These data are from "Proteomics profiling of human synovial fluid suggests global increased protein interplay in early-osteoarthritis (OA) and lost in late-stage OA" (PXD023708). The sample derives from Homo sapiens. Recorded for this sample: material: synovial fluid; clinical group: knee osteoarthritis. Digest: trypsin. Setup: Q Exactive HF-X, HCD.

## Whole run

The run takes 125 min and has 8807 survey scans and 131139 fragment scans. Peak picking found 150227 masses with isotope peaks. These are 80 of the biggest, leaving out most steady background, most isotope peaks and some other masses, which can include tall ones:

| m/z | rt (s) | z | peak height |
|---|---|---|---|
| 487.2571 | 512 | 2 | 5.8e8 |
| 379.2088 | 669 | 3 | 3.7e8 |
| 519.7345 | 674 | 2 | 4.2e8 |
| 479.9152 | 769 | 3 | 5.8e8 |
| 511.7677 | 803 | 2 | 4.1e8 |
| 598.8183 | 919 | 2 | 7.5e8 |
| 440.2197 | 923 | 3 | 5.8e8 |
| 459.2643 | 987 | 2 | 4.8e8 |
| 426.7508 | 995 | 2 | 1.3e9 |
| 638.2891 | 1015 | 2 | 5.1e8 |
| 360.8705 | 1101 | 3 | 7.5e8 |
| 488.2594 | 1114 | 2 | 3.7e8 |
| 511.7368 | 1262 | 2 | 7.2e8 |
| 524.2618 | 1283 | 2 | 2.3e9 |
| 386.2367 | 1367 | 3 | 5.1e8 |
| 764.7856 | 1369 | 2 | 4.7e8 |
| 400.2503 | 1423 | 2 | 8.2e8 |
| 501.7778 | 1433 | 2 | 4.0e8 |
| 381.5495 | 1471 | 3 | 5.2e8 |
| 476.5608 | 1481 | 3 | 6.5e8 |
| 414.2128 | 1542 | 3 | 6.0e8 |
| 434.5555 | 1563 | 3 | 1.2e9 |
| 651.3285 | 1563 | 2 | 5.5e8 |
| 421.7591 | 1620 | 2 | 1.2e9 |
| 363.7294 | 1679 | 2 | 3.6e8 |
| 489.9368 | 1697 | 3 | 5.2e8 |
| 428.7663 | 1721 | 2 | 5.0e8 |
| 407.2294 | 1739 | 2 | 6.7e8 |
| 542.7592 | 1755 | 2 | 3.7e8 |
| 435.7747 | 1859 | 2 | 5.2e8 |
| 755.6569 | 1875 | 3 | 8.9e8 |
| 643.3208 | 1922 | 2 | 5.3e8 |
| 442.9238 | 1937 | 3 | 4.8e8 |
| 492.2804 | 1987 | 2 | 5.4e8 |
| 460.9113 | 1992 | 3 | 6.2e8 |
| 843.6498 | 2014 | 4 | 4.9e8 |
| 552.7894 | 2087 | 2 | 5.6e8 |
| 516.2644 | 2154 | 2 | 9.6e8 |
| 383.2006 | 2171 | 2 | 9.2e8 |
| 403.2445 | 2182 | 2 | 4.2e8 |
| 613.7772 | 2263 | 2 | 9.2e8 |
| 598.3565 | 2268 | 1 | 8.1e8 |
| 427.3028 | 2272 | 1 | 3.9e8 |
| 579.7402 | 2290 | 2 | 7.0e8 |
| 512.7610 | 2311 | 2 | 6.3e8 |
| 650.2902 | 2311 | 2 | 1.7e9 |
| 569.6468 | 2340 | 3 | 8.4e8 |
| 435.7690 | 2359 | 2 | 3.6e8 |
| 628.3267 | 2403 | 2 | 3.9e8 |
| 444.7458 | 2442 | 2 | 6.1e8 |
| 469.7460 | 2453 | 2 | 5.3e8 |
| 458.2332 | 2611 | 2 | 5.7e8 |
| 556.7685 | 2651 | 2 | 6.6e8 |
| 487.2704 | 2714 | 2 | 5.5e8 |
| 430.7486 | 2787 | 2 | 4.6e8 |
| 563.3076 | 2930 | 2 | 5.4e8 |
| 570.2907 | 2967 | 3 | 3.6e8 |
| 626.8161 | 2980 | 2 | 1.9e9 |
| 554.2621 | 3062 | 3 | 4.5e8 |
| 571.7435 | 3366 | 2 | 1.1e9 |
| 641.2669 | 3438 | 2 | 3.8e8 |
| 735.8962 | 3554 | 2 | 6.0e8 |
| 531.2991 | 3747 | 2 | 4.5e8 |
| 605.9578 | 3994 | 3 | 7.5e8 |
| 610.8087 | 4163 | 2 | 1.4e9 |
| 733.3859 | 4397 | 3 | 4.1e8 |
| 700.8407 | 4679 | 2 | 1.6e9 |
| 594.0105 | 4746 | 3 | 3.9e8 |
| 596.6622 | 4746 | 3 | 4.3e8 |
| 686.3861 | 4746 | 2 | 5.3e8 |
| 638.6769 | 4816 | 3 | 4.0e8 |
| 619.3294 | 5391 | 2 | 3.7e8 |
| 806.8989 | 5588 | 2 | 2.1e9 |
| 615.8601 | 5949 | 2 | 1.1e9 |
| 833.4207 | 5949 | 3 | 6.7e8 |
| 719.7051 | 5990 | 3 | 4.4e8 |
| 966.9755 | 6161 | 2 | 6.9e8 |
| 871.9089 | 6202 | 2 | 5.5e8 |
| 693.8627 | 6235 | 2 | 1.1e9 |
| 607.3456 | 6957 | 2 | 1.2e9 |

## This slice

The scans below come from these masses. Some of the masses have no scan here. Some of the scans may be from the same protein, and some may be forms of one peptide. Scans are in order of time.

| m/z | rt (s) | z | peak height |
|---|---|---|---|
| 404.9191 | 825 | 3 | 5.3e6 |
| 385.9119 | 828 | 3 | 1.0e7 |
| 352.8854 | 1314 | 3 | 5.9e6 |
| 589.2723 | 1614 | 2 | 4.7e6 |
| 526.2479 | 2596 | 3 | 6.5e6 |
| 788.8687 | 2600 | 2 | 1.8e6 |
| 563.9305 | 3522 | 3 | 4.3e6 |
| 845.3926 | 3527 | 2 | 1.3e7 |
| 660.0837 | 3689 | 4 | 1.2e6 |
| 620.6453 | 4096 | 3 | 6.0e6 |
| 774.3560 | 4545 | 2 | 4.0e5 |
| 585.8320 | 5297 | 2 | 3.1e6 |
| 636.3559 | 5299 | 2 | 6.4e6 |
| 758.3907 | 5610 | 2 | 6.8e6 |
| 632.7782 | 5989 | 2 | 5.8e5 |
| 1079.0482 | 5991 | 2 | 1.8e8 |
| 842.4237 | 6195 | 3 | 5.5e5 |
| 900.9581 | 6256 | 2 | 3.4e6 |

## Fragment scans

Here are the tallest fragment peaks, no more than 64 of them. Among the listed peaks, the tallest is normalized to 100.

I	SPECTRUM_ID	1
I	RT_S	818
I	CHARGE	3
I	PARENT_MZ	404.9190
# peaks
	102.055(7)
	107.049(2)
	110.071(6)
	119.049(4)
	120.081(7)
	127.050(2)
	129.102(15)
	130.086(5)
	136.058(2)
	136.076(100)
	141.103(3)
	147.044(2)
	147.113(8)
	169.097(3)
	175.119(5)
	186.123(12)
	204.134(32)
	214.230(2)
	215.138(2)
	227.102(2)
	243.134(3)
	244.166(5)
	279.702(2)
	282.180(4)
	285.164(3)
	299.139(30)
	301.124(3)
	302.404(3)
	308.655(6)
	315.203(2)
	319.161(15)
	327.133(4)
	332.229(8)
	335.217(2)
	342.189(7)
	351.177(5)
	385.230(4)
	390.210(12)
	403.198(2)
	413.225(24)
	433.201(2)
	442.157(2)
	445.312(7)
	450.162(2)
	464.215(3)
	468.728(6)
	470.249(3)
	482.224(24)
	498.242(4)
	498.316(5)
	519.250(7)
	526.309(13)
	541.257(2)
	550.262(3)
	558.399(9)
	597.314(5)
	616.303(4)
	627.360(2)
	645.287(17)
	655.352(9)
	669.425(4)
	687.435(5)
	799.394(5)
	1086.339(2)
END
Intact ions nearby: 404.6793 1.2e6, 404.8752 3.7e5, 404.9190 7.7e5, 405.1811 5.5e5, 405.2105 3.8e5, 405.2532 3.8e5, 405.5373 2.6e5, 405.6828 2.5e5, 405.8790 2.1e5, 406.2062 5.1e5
Annotated peaks: 147.113 = y1 +K, 332.229 = y2 +K(+57.02), 445.312 = y3 +I, 558.399 = y4 +L, 279.702 = y4++, 687.435 = y5 +E, 285.164 = b2 +RQ, 342.189 = b3 +G, 413.225 = b4 +A, 526.309 = b5 +L, 655.352 = b6 +E, 129.102 = y1-H2O, 130.086 = y1-NH3, 315.203 = y2-NH3, 669.425 = y5-H2O, 335.217 = y5-H2O++, 385.230 = a4, 498.316 = a5, 627.360 = a6, 102.055 = E immonium
Rank 1: RQGALELIK(+57.02)K
Match confidence: 75%
Could also be: anything else (25%)

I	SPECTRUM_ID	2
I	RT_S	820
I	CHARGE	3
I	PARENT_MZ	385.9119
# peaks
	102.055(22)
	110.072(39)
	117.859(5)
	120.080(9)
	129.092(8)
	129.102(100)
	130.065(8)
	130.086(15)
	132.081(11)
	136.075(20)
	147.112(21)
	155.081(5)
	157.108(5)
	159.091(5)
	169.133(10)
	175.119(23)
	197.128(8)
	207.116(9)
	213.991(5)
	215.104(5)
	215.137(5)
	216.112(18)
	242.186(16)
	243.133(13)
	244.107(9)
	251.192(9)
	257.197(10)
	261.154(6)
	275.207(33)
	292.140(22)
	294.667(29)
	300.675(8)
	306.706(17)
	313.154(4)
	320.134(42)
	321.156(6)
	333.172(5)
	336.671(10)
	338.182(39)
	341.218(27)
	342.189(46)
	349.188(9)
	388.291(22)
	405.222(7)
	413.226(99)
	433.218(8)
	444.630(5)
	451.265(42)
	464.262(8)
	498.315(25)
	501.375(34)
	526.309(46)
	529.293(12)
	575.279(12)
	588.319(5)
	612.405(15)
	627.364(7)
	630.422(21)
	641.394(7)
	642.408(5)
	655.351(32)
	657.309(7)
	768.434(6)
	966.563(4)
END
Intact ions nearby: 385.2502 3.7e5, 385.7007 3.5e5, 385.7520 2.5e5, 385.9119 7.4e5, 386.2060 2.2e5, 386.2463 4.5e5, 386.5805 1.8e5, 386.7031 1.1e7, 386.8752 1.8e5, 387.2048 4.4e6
Annotated peaks: 147.112 = y1 +K, 275.207 = y2 +K, 388.291 = y3 +I, 501.375 = y4 +L, 251.192 = y4++, 630.422 = y5 +E, 342.189 = b3 +RQG, 413.226 = b4 +A, 207.116 = b4++, 526.309 = b5 +L, 655.351 = b6 +E, 768.434 = b7 +L, 129.102 = y1-H2O, 130.086 = y1-NH3, 257.197 = y2-H2O, 612.405 = y5-H2O, 306.706 = y5-H2O++, 498.315 = a5, 102.055 = E immonium
Rank 1: RQGALELIKK
Match confidence: 99%

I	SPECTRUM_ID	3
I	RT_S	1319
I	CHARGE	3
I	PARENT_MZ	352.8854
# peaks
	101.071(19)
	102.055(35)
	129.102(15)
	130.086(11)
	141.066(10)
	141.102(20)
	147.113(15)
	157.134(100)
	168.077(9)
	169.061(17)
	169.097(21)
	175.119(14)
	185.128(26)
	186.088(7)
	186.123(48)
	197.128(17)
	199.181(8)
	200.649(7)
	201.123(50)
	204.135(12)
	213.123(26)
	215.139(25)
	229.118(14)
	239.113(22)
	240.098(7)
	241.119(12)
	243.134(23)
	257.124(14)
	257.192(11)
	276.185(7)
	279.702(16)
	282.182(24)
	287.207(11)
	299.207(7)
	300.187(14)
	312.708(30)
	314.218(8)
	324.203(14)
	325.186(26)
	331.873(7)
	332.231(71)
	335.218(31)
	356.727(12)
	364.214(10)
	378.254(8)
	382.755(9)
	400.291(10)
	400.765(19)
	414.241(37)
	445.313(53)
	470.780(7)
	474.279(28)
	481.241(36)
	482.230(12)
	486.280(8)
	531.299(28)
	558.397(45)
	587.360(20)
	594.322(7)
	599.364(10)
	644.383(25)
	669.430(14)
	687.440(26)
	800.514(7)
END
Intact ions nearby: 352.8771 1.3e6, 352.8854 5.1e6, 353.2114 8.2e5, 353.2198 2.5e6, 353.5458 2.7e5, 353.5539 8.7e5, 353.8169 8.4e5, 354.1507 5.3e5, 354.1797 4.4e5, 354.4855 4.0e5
Annotated peaks: 147.113 = y1 +K, 332.231 = y2 +K(+57.02), 445.313 = y3 +I, 558.397 = y4 +L, 279.702 = y4++, 687.440 = y5 +E, 400.765 = y6++ +L, 186.088 = b2 +QG, 257.124 = b3 +A, 129.102 = y1-H2O, 130.086 = y1-NH3, 314.218 = y2-H2O, 669.430 = y5-H2O, 335.218 = y5-H2O++, 168.077 = b2-H2O, 169.061 = b2-NH3, 239.113 = b3-H2O, 240.098 = b3-NH3, 481.241 = b5-H2O, 594.322 = b6-H2O, 101.071 = a1, 102.055 = E immonium
Rank 1: QGALELIK(+57.02)K
Match confidence: 75%
Could also be: anything else (25%)

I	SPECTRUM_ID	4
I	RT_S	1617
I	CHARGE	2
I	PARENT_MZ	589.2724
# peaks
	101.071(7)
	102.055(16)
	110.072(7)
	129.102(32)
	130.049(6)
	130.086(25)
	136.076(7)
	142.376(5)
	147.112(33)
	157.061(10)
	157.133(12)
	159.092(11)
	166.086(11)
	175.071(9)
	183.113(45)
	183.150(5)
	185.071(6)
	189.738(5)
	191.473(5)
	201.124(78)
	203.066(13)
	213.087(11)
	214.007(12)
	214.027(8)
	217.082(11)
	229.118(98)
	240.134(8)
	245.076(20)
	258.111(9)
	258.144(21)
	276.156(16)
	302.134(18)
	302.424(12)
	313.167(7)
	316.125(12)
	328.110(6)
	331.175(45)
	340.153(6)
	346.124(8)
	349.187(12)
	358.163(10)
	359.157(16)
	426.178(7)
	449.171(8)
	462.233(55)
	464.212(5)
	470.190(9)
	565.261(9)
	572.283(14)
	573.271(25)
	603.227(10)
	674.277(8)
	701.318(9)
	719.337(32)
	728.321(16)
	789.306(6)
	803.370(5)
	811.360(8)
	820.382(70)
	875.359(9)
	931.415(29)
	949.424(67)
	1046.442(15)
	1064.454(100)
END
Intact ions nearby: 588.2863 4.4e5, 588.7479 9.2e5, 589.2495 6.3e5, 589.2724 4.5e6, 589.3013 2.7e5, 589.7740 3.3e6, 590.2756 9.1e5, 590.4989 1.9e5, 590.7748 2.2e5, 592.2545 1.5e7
Annotated peaks: 147.112 = y1 +K, 276.156 = y2 +E, 462.233 = y3 +W, 719.337 = y5 +EQ, 820.382 = y6 +T, 949.424 = y7 +E, 1064.454 = y8 +D, 229.118 = b2 +LD, 358.163 = b3 +E, 129.102 = y1-H2O, 130.086 = y1-NH3, 258.144 = y2-H2O, 572.283 = y4-H2O, 573.271 = y4-NH3, 701.318 = y5-H2O, 803.370 = y6-NH3, 931.415 = y7-H2O, 1046.442 = y8-H2O, 340.153 = b3-H2O, 201.124 = a2, 217.082 = int(DE-CO), 245.076 = int(DE), 346.124 = int(DET), 359.157 = int(TEQ), 101.071 = Q immonium, 102.055 = E immonium, 159.092 = W immonium
Rank 1: LDETEQWEK
Match confidence: 99%

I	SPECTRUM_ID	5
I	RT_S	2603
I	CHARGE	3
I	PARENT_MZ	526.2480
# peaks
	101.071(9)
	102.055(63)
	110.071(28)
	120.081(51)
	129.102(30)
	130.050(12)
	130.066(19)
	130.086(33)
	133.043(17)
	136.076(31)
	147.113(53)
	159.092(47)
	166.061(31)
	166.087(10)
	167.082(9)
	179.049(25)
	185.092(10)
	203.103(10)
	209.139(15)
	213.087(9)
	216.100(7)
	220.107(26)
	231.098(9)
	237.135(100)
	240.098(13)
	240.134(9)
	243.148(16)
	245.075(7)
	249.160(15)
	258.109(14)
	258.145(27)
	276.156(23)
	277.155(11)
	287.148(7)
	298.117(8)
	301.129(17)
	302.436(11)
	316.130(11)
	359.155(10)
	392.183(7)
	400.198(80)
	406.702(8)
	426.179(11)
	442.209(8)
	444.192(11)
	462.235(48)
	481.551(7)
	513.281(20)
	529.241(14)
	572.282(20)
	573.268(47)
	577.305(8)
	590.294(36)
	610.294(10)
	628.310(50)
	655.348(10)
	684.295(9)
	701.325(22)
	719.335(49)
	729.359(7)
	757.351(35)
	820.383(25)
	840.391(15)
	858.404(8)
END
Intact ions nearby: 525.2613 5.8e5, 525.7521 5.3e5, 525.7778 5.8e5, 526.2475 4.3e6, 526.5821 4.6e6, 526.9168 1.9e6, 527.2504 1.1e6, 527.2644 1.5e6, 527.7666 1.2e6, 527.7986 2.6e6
Compared with scan 4, the neutral mass is about 399.19 Da heavier. The peaks in common include scan 4's y1, y2, y3, y5 and y6. Shifted by that mass: scan 4's b2 to 628.310 (b5 here), b3 to 757.351 (b6 here).
Annotated peaks: 147.113 = y1 +K, 276.156 = y2 +E, 462.235 = y3 +W, 590.294 = y4 +Q, 719.335 = y5 +E, 820.383 = y6 +T, 237.135 = b2 +VH, 400.198 = b3 +Y, 513.281 = b4 +L, 628.310 = b5 +D, 757.351 = b6 +E, 858.404 = b7 +T, 129.102 = y1-H2O, 130.086 = y1-NH3, 258.145 = y2-H2O, 572.282 = y4-H2O, 573.268 = y4-NH3, 701.325 = y5-H2O, 610.294 = b5-H2O, 840.391 = b7-H2O, 209.139 = a2, 729.359 = a6, 203.103 = int(ET-CO), 213.087 = int(ET-H2O), 231.098 = int(ET), 240.098 = int(EQ-H2O), 245.075 = int(DE), 249.160 = int(YL-CO), 258.109 = int(EQ), 277.155 = int(YL), 298.117 = int(WE-H2O), 301.129 = int(HY), 316.130 = int(WE), 359.155 = int(TEQ), 392.183 = int(YLD), 529.241 = int(HYLD), 101.071 = Q immonium, 102.055 = E immonium, 110.071 = H immonium, 136.076 = Y immonium, 159.092 = W immonium
Rank 1: VHYLDETEQWEK
Match confidence: 99%

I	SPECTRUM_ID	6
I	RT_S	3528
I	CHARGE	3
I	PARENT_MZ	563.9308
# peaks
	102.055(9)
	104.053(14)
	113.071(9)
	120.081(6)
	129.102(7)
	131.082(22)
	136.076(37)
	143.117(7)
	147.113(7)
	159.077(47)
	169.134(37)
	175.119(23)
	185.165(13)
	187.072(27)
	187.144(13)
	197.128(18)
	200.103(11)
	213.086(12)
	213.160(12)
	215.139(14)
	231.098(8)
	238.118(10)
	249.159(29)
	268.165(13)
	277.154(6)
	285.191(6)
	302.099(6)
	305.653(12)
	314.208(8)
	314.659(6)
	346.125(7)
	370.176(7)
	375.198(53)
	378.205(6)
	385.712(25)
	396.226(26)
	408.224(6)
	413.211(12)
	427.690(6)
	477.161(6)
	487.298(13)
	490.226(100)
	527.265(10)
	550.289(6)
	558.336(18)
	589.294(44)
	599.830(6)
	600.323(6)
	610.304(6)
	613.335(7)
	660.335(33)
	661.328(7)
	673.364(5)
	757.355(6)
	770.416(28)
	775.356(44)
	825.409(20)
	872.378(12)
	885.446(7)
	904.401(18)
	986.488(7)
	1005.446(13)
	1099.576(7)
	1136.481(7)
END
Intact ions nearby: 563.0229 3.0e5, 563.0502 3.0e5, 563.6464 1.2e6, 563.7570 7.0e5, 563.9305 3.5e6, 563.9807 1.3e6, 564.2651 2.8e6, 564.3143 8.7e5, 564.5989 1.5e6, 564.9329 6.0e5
Annotated peaks: 175.119 = y1 +R, 375.198 = y3 +AE, 490.226 = y4 +D, 589.294 = y5 +V, 660.335 = y6 +A, 775.356 = y7 +D, 904.401 = y8 +E, 1005.446 = y9 +T, 1136.481 = y10 +M, 159.077 = b2 +GT, 238.118 = b3-H2O, 408.224 = b5-H2O, 131.082 = a2, 169.134 = int(PV-CO), 187.072 = int(DA), 197.128 = int(PV), 200.103 = int(AQ), 213.086 = int(TE-H2O), 231.098 = int(TE), 268.165 = int(PVA), 346.125 = int(TED), 396.226 = int(PVAQ), 477.161 = int(MTED), 527.265 = int(PVAQM), 102.055 = E immonium, 104.053 = M immonium
Rank 1: GTPVAQMTEDAVDAER
Match confidence: 99%

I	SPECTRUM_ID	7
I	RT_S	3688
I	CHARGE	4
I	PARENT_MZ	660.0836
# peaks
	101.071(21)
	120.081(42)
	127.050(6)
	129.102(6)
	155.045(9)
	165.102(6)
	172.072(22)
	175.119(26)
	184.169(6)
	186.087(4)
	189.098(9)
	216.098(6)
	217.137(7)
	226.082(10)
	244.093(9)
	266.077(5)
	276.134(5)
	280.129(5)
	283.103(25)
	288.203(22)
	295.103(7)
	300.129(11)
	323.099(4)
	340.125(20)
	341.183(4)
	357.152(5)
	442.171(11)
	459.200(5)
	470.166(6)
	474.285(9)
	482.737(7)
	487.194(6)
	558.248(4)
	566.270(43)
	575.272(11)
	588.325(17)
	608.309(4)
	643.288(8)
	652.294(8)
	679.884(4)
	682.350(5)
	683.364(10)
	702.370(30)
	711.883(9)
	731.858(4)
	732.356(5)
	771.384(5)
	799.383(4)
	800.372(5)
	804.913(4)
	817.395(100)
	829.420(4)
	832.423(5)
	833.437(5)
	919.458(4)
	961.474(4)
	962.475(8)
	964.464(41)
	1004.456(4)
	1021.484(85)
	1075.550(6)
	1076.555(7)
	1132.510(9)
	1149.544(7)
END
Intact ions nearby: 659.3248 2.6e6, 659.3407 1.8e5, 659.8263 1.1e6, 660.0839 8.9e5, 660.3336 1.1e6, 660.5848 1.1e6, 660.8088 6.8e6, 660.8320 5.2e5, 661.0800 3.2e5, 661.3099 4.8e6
Annotated peaks: no ion series assigned
Rank 1: none found

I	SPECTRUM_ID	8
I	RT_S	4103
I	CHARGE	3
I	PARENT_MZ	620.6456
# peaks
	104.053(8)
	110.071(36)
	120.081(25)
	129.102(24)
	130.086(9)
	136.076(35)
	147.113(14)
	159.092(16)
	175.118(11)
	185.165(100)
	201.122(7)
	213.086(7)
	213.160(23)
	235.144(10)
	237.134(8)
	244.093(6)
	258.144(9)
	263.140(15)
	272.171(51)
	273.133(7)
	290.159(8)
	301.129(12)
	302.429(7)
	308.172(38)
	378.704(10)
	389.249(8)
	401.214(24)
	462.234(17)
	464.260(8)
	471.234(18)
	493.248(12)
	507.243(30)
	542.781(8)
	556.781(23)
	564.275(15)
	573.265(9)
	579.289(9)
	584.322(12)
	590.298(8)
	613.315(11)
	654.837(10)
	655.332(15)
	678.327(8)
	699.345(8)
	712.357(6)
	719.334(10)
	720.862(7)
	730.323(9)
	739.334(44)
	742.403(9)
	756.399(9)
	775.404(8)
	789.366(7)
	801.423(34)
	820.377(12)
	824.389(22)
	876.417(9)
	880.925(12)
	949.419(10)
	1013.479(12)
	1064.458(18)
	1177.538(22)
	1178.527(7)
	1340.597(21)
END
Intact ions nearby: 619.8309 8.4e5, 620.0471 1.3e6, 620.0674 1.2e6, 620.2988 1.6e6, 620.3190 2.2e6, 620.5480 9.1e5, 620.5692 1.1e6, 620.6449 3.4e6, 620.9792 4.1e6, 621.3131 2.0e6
Relative to scan 5, this peptide measures about 283.19 Da heavier. The peaks in common include scan 5's y1, y3, y4, y5 and y6.
Annotated peaks: 147.113 = y1 +K, 462.234 = y3 +WE, 590.298 = y4 +Q, 719.334 = y5 +E, 820.377 = y6 +T, 949.419 = y7 +E, 1064.458 = y8 +D, 1177.538 = y9 +L, 1340.597 = y10 +Y, 739.334 = y11++ +H, 824.389 = y13++ +AV, 880.925 = y14++ +I, 213.160 = b2 +VI, 129.102 = y1-H2O, 130.086 = y1-NH3, 258.144 = y2-H2O, 573.265 = y4-NH3, 730.323 = y11-H2O++, 185.165 = a2, 237.134 = int(VH), 273.133 = int(HY-CO), 301.129 = int(HY), 308.172 = int(AVH), 471.234 = int(AVHY), 110.071 = H immonium, 136.076 = Y immonium, 159.092 = W immonium
Rank 1: VIAVHYLDETEQWEK
Match confidence: 99%

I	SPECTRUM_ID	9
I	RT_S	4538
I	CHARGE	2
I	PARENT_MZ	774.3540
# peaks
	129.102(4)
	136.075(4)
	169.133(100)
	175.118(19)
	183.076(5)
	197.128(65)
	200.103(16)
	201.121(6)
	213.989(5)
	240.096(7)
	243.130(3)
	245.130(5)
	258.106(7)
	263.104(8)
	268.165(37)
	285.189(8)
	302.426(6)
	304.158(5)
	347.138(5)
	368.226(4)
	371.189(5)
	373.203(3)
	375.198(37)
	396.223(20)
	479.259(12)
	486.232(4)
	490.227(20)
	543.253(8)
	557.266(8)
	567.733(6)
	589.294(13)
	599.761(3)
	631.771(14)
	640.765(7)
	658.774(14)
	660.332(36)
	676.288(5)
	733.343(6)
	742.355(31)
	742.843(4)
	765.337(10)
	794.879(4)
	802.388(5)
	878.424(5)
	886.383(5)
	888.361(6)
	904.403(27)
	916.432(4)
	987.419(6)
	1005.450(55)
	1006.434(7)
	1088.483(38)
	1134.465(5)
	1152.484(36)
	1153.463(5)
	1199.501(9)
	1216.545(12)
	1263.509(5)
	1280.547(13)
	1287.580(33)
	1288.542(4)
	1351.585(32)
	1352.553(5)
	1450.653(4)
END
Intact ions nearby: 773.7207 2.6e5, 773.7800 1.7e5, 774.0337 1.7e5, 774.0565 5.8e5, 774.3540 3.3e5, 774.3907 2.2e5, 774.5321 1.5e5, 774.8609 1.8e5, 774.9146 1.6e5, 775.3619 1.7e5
Against scan 6, this peptide measures about 142.08 Da lighter. Shared peaks include scan 6's y1, y3, y4, y5, y6, y8 and y9.
Annotated peaks: 175.118 = y1 +R, 304.158 = y2 +E, 375.198 = y3 +A, 490.227 = y4 +D, 589.294 = y5 +V, 660.332 = y6 +A, 904.403 = y8 +ED, 1005.450 = y9 +T, 1152.484 = y10 +M(+15.99), 1280.547 = y11 +Q, 640.765 = y11++, 1351.585 = y12 +A, 676.288 = y12++, 1450.653 = y13 +V, 197.128 = b2 +PV, 268.165 = b3 +A, 396.223 = b4 +Q, 543.253 = b5 +M(+15.99), 888.361 = b8 +TED, 886.383 = y8-H2O, 987.419 = y9-H2O, 1088.483 = y10-CH4SO, 1134.465 = y10-H2O, 567.733 = y10-H2O++, 1216.545 = y11-CH4SO, 1263.509 = y11-NH3, 631.771 = y11-H2O++, 1287.580 = y12-CH4SO, 479.259 = b5-CH4SO, 169.133 = a2, 368.226 = a4, 742.355 = prec-CH4SO++, 765.337 = prec-H2O++, 200.103 = int(AQ), 347.138 = int(AQM(+15.99))
Rank 1: PVAQM(+15.99)TEDAVDAER
Match confidence: 99%

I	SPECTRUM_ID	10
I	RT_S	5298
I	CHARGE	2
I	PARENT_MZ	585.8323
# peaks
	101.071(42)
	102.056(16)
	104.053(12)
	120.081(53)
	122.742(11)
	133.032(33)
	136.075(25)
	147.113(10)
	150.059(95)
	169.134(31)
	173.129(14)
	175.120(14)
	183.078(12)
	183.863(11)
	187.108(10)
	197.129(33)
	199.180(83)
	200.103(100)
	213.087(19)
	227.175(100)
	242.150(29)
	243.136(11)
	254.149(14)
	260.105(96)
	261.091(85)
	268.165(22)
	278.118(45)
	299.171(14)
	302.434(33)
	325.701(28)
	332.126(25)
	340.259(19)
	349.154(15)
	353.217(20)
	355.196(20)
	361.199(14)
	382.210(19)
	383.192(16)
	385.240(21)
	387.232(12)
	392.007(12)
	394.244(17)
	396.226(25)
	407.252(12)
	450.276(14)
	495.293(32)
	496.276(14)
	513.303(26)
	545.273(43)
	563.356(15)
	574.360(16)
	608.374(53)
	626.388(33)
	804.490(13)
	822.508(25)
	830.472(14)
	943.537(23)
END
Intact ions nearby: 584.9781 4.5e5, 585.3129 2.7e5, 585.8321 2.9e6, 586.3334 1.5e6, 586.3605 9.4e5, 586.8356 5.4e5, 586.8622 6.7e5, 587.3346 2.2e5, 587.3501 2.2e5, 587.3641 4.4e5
Annotated peaks: 150.059 = y1 +M, 278.118 = y2 +Q, 349.154 = y3 +A, 545.273 = y5 +PV, 227.175 = b2 +IL, 340.259 = b3 +L, 626.388 = b6 +QGT, 822.508 = b8 +PV, 260.105 = y2-H2O, 261.091 = y2-NH3, 332.126 = y3-NH3, 608.374 = b6-H2O, 804.490 = b8-H2O, 199.180 = a2, 268.165 = int(PVA), 299.171 = int(LQG), 355.196 = int(GTPV), 396.226 = int(PVAQ), 101.071 = Q immonium, 104.053 = M immonium
Rank 1: ILLQGTPVAQM
Match confidence: 99%

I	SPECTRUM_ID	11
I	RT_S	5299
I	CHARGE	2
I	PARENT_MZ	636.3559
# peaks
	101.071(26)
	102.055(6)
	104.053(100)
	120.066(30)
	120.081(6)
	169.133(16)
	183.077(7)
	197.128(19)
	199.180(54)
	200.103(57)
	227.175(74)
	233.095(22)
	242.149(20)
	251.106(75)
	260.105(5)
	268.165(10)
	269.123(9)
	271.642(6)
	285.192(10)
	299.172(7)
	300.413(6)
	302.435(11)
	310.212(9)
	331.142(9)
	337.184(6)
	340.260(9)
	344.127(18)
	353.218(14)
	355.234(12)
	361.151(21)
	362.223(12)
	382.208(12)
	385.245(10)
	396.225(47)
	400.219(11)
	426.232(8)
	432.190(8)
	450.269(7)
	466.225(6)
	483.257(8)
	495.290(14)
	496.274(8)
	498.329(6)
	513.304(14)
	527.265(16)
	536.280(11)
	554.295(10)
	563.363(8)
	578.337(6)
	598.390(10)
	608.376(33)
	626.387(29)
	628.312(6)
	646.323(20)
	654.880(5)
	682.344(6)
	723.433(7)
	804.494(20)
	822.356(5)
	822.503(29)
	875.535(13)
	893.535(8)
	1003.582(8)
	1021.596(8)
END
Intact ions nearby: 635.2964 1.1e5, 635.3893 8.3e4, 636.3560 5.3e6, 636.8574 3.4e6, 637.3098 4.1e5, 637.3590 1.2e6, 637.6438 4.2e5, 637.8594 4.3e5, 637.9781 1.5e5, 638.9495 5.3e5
Compared with scan 10, this peptide measures about 101.05 Da heavier. The peaks in common include that scan's b2, b3, b6 and b8. Shifted by that mass: scan 10's y1 to 251.106 (y2 here), y5 to 646.323 (y6 here).
Annotated peaks: 120.066 = y1 +T, 251.106 = y2 +M, 646.323 = y6, 227.175 = b2 +IL, 340.260 = b3 +L, 626.387 = b6 +QGT, 723.433 = b7 +P, 822.503 = b8 +V, 893.535 = b9 +A, 1021.596 = b10 +Q, 102.055 = y1-H2O, 233.095 = y2-H2O, 361.151 = y3-H2O, 432.190 = y4-H2O, 628.312 = y6-H2O, 608.376 = b6-H2O, 804.494 = b8-H2O, 875.535 = b9-H2O, 1003.582 = b10-H2O, 199.180 = a2, 598.390 = a6, 169.133 = int(PV-CO), 197.128 = int(PV), 200.103 = int(AQ), 242.149 = int(LQ), 260.105 = int(QM), 268.165 = int(PVA), 299.172 = int(LQG), 331.142 = int(AQM), 355.234 = int(LLQ), 396.225 = int(PVAQ), 400.219 = int(LQGT), 527.265 = int(PVAQM), 101.071 = Q immonium, 104.053 = M immonium
Rank 1: ILLQGTPVAQMT
Match confidence: 99%

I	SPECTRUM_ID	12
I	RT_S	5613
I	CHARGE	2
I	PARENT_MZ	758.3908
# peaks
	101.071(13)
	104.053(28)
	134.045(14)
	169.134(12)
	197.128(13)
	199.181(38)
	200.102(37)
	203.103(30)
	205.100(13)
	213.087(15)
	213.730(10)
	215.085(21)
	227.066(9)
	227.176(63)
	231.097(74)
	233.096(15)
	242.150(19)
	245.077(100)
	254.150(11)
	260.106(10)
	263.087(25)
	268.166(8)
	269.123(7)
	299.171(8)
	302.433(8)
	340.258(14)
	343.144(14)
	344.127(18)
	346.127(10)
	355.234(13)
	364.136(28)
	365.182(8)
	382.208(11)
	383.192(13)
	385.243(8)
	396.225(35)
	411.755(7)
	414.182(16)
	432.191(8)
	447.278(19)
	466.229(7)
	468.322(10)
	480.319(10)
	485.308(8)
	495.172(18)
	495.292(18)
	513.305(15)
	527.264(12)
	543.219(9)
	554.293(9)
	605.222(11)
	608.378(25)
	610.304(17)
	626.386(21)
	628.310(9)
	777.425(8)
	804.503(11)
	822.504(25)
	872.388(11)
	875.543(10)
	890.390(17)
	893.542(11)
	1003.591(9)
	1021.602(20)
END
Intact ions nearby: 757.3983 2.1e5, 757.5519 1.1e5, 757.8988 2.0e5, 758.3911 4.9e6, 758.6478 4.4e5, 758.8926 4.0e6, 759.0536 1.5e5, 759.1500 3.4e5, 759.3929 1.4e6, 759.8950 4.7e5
Against scan 11, the neutral mass is about 244.07 Da heavier. The peaks in common include scan 11's b2, b3, b6, b8, b9 and b10. Moved by the same mass: scan 11's y1 to 364.136 (y3 here), y2 to 495.172 (y4 here), y6 to 890.390 (y8 here).
Annotated peaks: 134.045 = y1 +D, 263.087 = y2 +E, 364.136 = y3 +T, 495.172 = y4 +M, 890.390 = y8, 227.176 = b2 +IL, 340.258 = b3 +L, 468.322 = b4 +Q, 626.386 = b6 +GT, 822.504 = b8 +PV, 893.542 = b9 +A, 1021.602 = b10 +Q, 245.077 = y2-H2O, 346.127 = y3-H2O, 605.222 = y5-H2O, 872.388 = y8-H2O, 608.378 = b6-H2O, 804.503 = b8-H2O, 875.543 = b9-H2O, 1003.591 = b10-H2O, 199.181 = a2, 169.134 = int(PV-CO), 197.128 = int(PV), 200.102 = int(AQ), 203.103 = int(TE-CO), 205.100 = int(MT-CO), 213.087 = int(TE-H2O), 215.085 = int(MT-H2O), 231.097 = int(TE), 233.096 = int(MT), 242.150 = int(LQ), 260.106 = int(QM), 268.166 = int(PVA), 299.171 = int(LQG), 355.234 = int(LLQ), 396.225 = int(PVAQ), 432.191 = int(AQMT), 527.264 = int(PVAQM), 628.310 = int(PVAQMT), 101.071 = Q immonium, 104.053 = M immonium
Rank 1: ILLQGTPVAQMTED
Match confidence: 99%

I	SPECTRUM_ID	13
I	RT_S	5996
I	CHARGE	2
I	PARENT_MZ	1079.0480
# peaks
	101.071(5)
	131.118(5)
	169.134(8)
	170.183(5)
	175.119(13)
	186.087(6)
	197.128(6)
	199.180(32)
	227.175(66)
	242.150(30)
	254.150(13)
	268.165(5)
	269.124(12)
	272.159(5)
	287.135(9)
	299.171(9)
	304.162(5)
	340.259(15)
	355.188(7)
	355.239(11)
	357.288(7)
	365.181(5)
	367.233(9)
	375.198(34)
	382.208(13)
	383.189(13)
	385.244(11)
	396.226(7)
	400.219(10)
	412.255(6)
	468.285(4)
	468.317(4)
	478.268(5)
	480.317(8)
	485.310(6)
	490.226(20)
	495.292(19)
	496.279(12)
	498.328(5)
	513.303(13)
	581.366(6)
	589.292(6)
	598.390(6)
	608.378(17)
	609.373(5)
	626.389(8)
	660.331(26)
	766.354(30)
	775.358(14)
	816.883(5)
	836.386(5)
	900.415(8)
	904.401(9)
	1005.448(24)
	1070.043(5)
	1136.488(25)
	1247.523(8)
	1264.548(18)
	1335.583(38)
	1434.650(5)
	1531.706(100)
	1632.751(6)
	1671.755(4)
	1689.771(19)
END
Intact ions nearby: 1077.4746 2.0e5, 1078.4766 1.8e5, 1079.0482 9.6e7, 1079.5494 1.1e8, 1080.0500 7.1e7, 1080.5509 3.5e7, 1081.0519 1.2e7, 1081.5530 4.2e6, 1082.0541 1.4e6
Against scan 6, the neutral mass is about 467.31 Da heavier. Recurring here: scan 6's y3, y4, y5, y6, y7, y8, y9 and y10. Moved by the same mass: that scan's b2 to 626.389 (b6 here).
Annotated peaks: 175.119 = y1 +R, 304.162 = y2 +E, 375.198 = y3 +A, 490.226 = y4 +D, 589.292 = y5 +V, 660.331 = y6 +A, 775.358 = y7 +D, 904.401 = y8 +E, 1005.448 = y9 +T, 1136.488 = y10 +M, 1264.548 = y11 +Q, 1335.583 = y12 +A, 1434.650 = y13 +V, 1531.706 = y14 +P, 766.354 = y14++, 1632.751 = y15 +T, 816.883 = y15++, 1689.771 = y16 +G, 227.175 = b2 +IL, 340.259 = b3 +L, 468.317 = b4 +Q, 626.389 = b6 +GT, 287.135 = y2-NH3, 1247.523 = y11-NH3, 1671.755 = y16-H2O, 836.386 = y16-H2O++, 900.415 = y17-H2O++, 608.378 = b6-H2O, 199.180 = a2, 598.390 = a6, 1070.043 = prec-H2O++, 169.134 = int(PV-CO), 186.087 = int(QG), 197.128 = int(PV), 242.150 = int(LQ), 268.165 = int(PVA), 299.171 = int(LQG), 396.226 = int(PVAQ), 400.219 = int(LQGT), 412.255 = int(LLQG), 101.071 = Q immonium
Rank 1: ILLQGTPVAQMTEDAVDAER
Match confidence: 99%

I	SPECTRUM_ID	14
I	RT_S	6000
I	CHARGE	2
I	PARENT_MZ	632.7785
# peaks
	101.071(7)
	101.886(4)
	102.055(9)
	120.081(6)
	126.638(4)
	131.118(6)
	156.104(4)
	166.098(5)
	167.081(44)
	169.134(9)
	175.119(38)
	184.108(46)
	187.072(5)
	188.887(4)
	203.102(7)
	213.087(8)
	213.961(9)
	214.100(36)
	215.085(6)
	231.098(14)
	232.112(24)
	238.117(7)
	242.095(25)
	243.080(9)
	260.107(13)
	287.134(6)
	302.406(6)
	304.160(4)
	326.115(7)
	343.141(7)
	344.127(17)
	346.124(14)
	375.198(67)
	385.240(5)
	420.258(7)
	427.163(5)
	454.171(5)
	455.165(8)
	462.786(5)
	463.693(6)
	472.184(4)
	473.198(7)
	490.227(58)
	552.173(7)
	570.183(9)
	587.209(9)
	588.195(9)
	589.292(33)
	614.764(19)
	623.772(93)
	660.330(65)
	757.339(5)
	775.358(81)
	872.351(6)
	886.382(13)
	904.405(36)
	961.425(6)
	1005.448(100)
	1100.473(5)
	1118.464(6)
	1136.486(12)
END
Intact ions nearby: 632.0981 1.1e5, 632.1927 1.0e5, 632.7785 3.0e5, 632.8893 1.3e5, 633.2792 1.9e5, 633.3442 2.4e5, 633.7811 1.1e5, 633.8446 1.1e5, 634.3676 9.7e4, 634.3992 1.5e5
Compared with scan 6, this peptide measures about 425.23 Da lighter. Shared peaks include scan 6's y3, y4, y5, y6, y7, y8, y9 and y10.
Annotated peaks: 175.119 = y1 +R, 304.160 = y2 +E, 375.198 = y3 +A, 490.227 = y4 +D, 589.292 = y5 +V, 660.330 = y6 +A, 775.358 = y7 +D, 904.405 = y8 +E, 1005.448 = y9 +T, 1136.486 = y10 +M, 260.107 = b2 +QM, 287.134 = y2-NH3, 473.198 = y4-NH3, 757.339 = y7-H2O, 886.382 = y8-H2O, 242.095 = b2-H2O, 243.080 = b2-NH3, 343.141 = b3-H2O, 344.127 = b3-NH3, 472.184 = b4-H2O, 587.209 = b5-H2O, 588.195 = b5-NH3, 872.351 = b8-H2O, 101.071 = a1, 232.112 = a2, 623.772 = prec-H2O++, 187.072 = int(DA), 203.102 = int(TE-CO), 213.087 = int(TE-H2O), 231.098 = int(TE), 346.124 = int(TED), 102.055 = E immonium
Rank 1: QMTEDAVDAER
Match confidence: 99%

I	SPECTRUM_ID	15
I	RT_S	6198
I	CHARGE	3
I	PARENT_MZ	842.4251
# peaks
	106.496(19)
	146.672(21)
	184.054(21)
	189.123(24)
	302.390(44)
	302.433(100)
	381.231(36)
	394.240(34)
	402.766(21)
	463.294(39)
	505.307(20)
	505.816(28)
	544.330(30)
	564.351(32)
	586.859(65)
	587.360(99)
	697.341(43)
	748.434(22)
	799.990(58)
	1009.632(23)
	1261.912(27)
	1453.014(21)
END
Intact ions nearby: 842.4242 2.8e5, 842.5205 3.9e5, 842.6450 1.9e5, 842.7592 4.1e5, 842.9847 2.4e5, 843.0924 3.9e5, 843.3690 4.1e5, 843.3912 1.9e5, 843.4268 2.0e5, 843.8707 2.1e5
Annotated peaks: 189.123 = y2 +AV, 463.294 = b4, 564.351 = b5 +T, 748.434 = b7 +PS, 697.341 = b13++
Rank 1: HLIVTPSGC(+57.02)GEQNMIGMTPTVIAV
Match confidence: 60%
Could also be: anything else (40%)

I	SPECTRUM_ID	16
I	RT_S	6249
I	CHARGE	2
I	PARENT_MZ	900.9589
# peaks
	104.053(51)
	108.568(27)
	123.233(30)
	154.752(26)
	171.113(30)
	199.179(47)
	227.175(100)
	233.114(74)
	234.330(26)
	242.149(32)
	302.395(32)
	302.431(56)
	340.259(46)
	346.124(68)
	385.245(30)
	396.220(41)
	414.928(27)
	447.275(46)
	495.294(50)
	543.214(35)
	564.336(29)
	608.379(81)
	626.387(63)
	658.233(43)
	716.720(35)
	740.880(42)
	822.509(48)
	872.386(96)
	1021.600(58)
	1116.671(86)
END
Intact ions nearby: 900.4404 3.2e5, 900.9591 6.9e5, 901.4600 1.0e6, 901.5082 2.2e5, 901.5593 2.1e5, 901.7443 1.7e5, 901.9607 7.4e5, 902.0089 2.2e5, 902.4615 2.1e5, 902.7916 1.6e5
Against scan 12, the neutral mass is about 285.14 Da heavier. The peaks in common include scan 12's b2, b3, b6, b8 and b10.
Annotated peaks: 233.114 = y2 +VD, 227.175 = b2 +IL, 340.259 = b3 +L, 626.387 = b6 +QGT, 822.509 = b8 +PV, 1021.600 = b10 +AQ, 608.379 = b6-H2O, 199.179 = a2, 346.124 = int(TED), 104.053 = M immonium
Rank 1: ILLQGTPVAQMTEDAVD
Match confidence: 90%

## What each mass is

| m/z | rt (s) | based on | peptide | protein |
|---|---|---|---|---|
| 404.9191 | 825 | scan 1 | RQGALELIK(+57.02)K (uncertain) | C3, if the peptide is right |
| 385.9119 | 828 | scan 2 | RQGALELIKK | C3 |
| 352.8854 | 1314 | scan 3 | QGALELIK(+57.02)K (uncertain) | C3, if the peptide is right |
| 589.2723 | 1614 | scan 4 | LDETEQWEK | C3 |
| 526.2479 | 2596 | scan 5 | VHYLDETEQWEK | C3 |
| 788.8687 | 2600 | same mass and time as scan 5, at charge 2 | VHYLDETEQWEK | C3 |
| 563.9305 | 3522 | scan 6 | GTPVAQMTEDAVDAER | C3 |
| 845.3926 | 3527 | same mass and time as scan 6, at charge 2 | GTPVAQMTEDAVDAER | C3 |
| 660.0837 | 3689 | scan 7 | not assigned | - |
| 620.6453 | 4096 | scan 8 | VIAVHYLDETEQWEK | C3 |
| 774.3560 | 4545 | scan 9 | PVAQM(+15.99)TEDAVDAER | C3 |
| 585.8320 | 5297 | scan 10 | ILLQGTPVAQM | C3 |
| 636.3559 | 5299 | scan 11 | ILLQGTPVAQMT | C3 |
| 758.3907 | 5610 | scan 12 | ILLQGTPVAQMTED | C3 |
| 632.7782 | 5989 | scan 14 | QMTEDAVDAER | C3 |
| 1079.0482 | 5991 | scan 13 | ILLQGTPVAQMTEDAVDAER | C3 |
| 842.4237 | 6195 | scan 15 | HLIVTPSGC(+57.02)GEQNMIGMTPTVIAV (uncertain) | C3, if the peptide is right |
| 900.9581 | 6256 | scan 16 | ILLQGTPVAQMTEDAVD | C3 |

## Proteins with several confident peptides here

- Scans 2, 4, 5, 6, 8, 9, 10, 11, 12, 13, 14 and 16: 12 peptides of Complement C3 (C3, P01024). These scans cover residues 980-999, 1022-1036 and 1042-1051 of its 1663 residues. Scans 1, 3 and 15 may belong here too.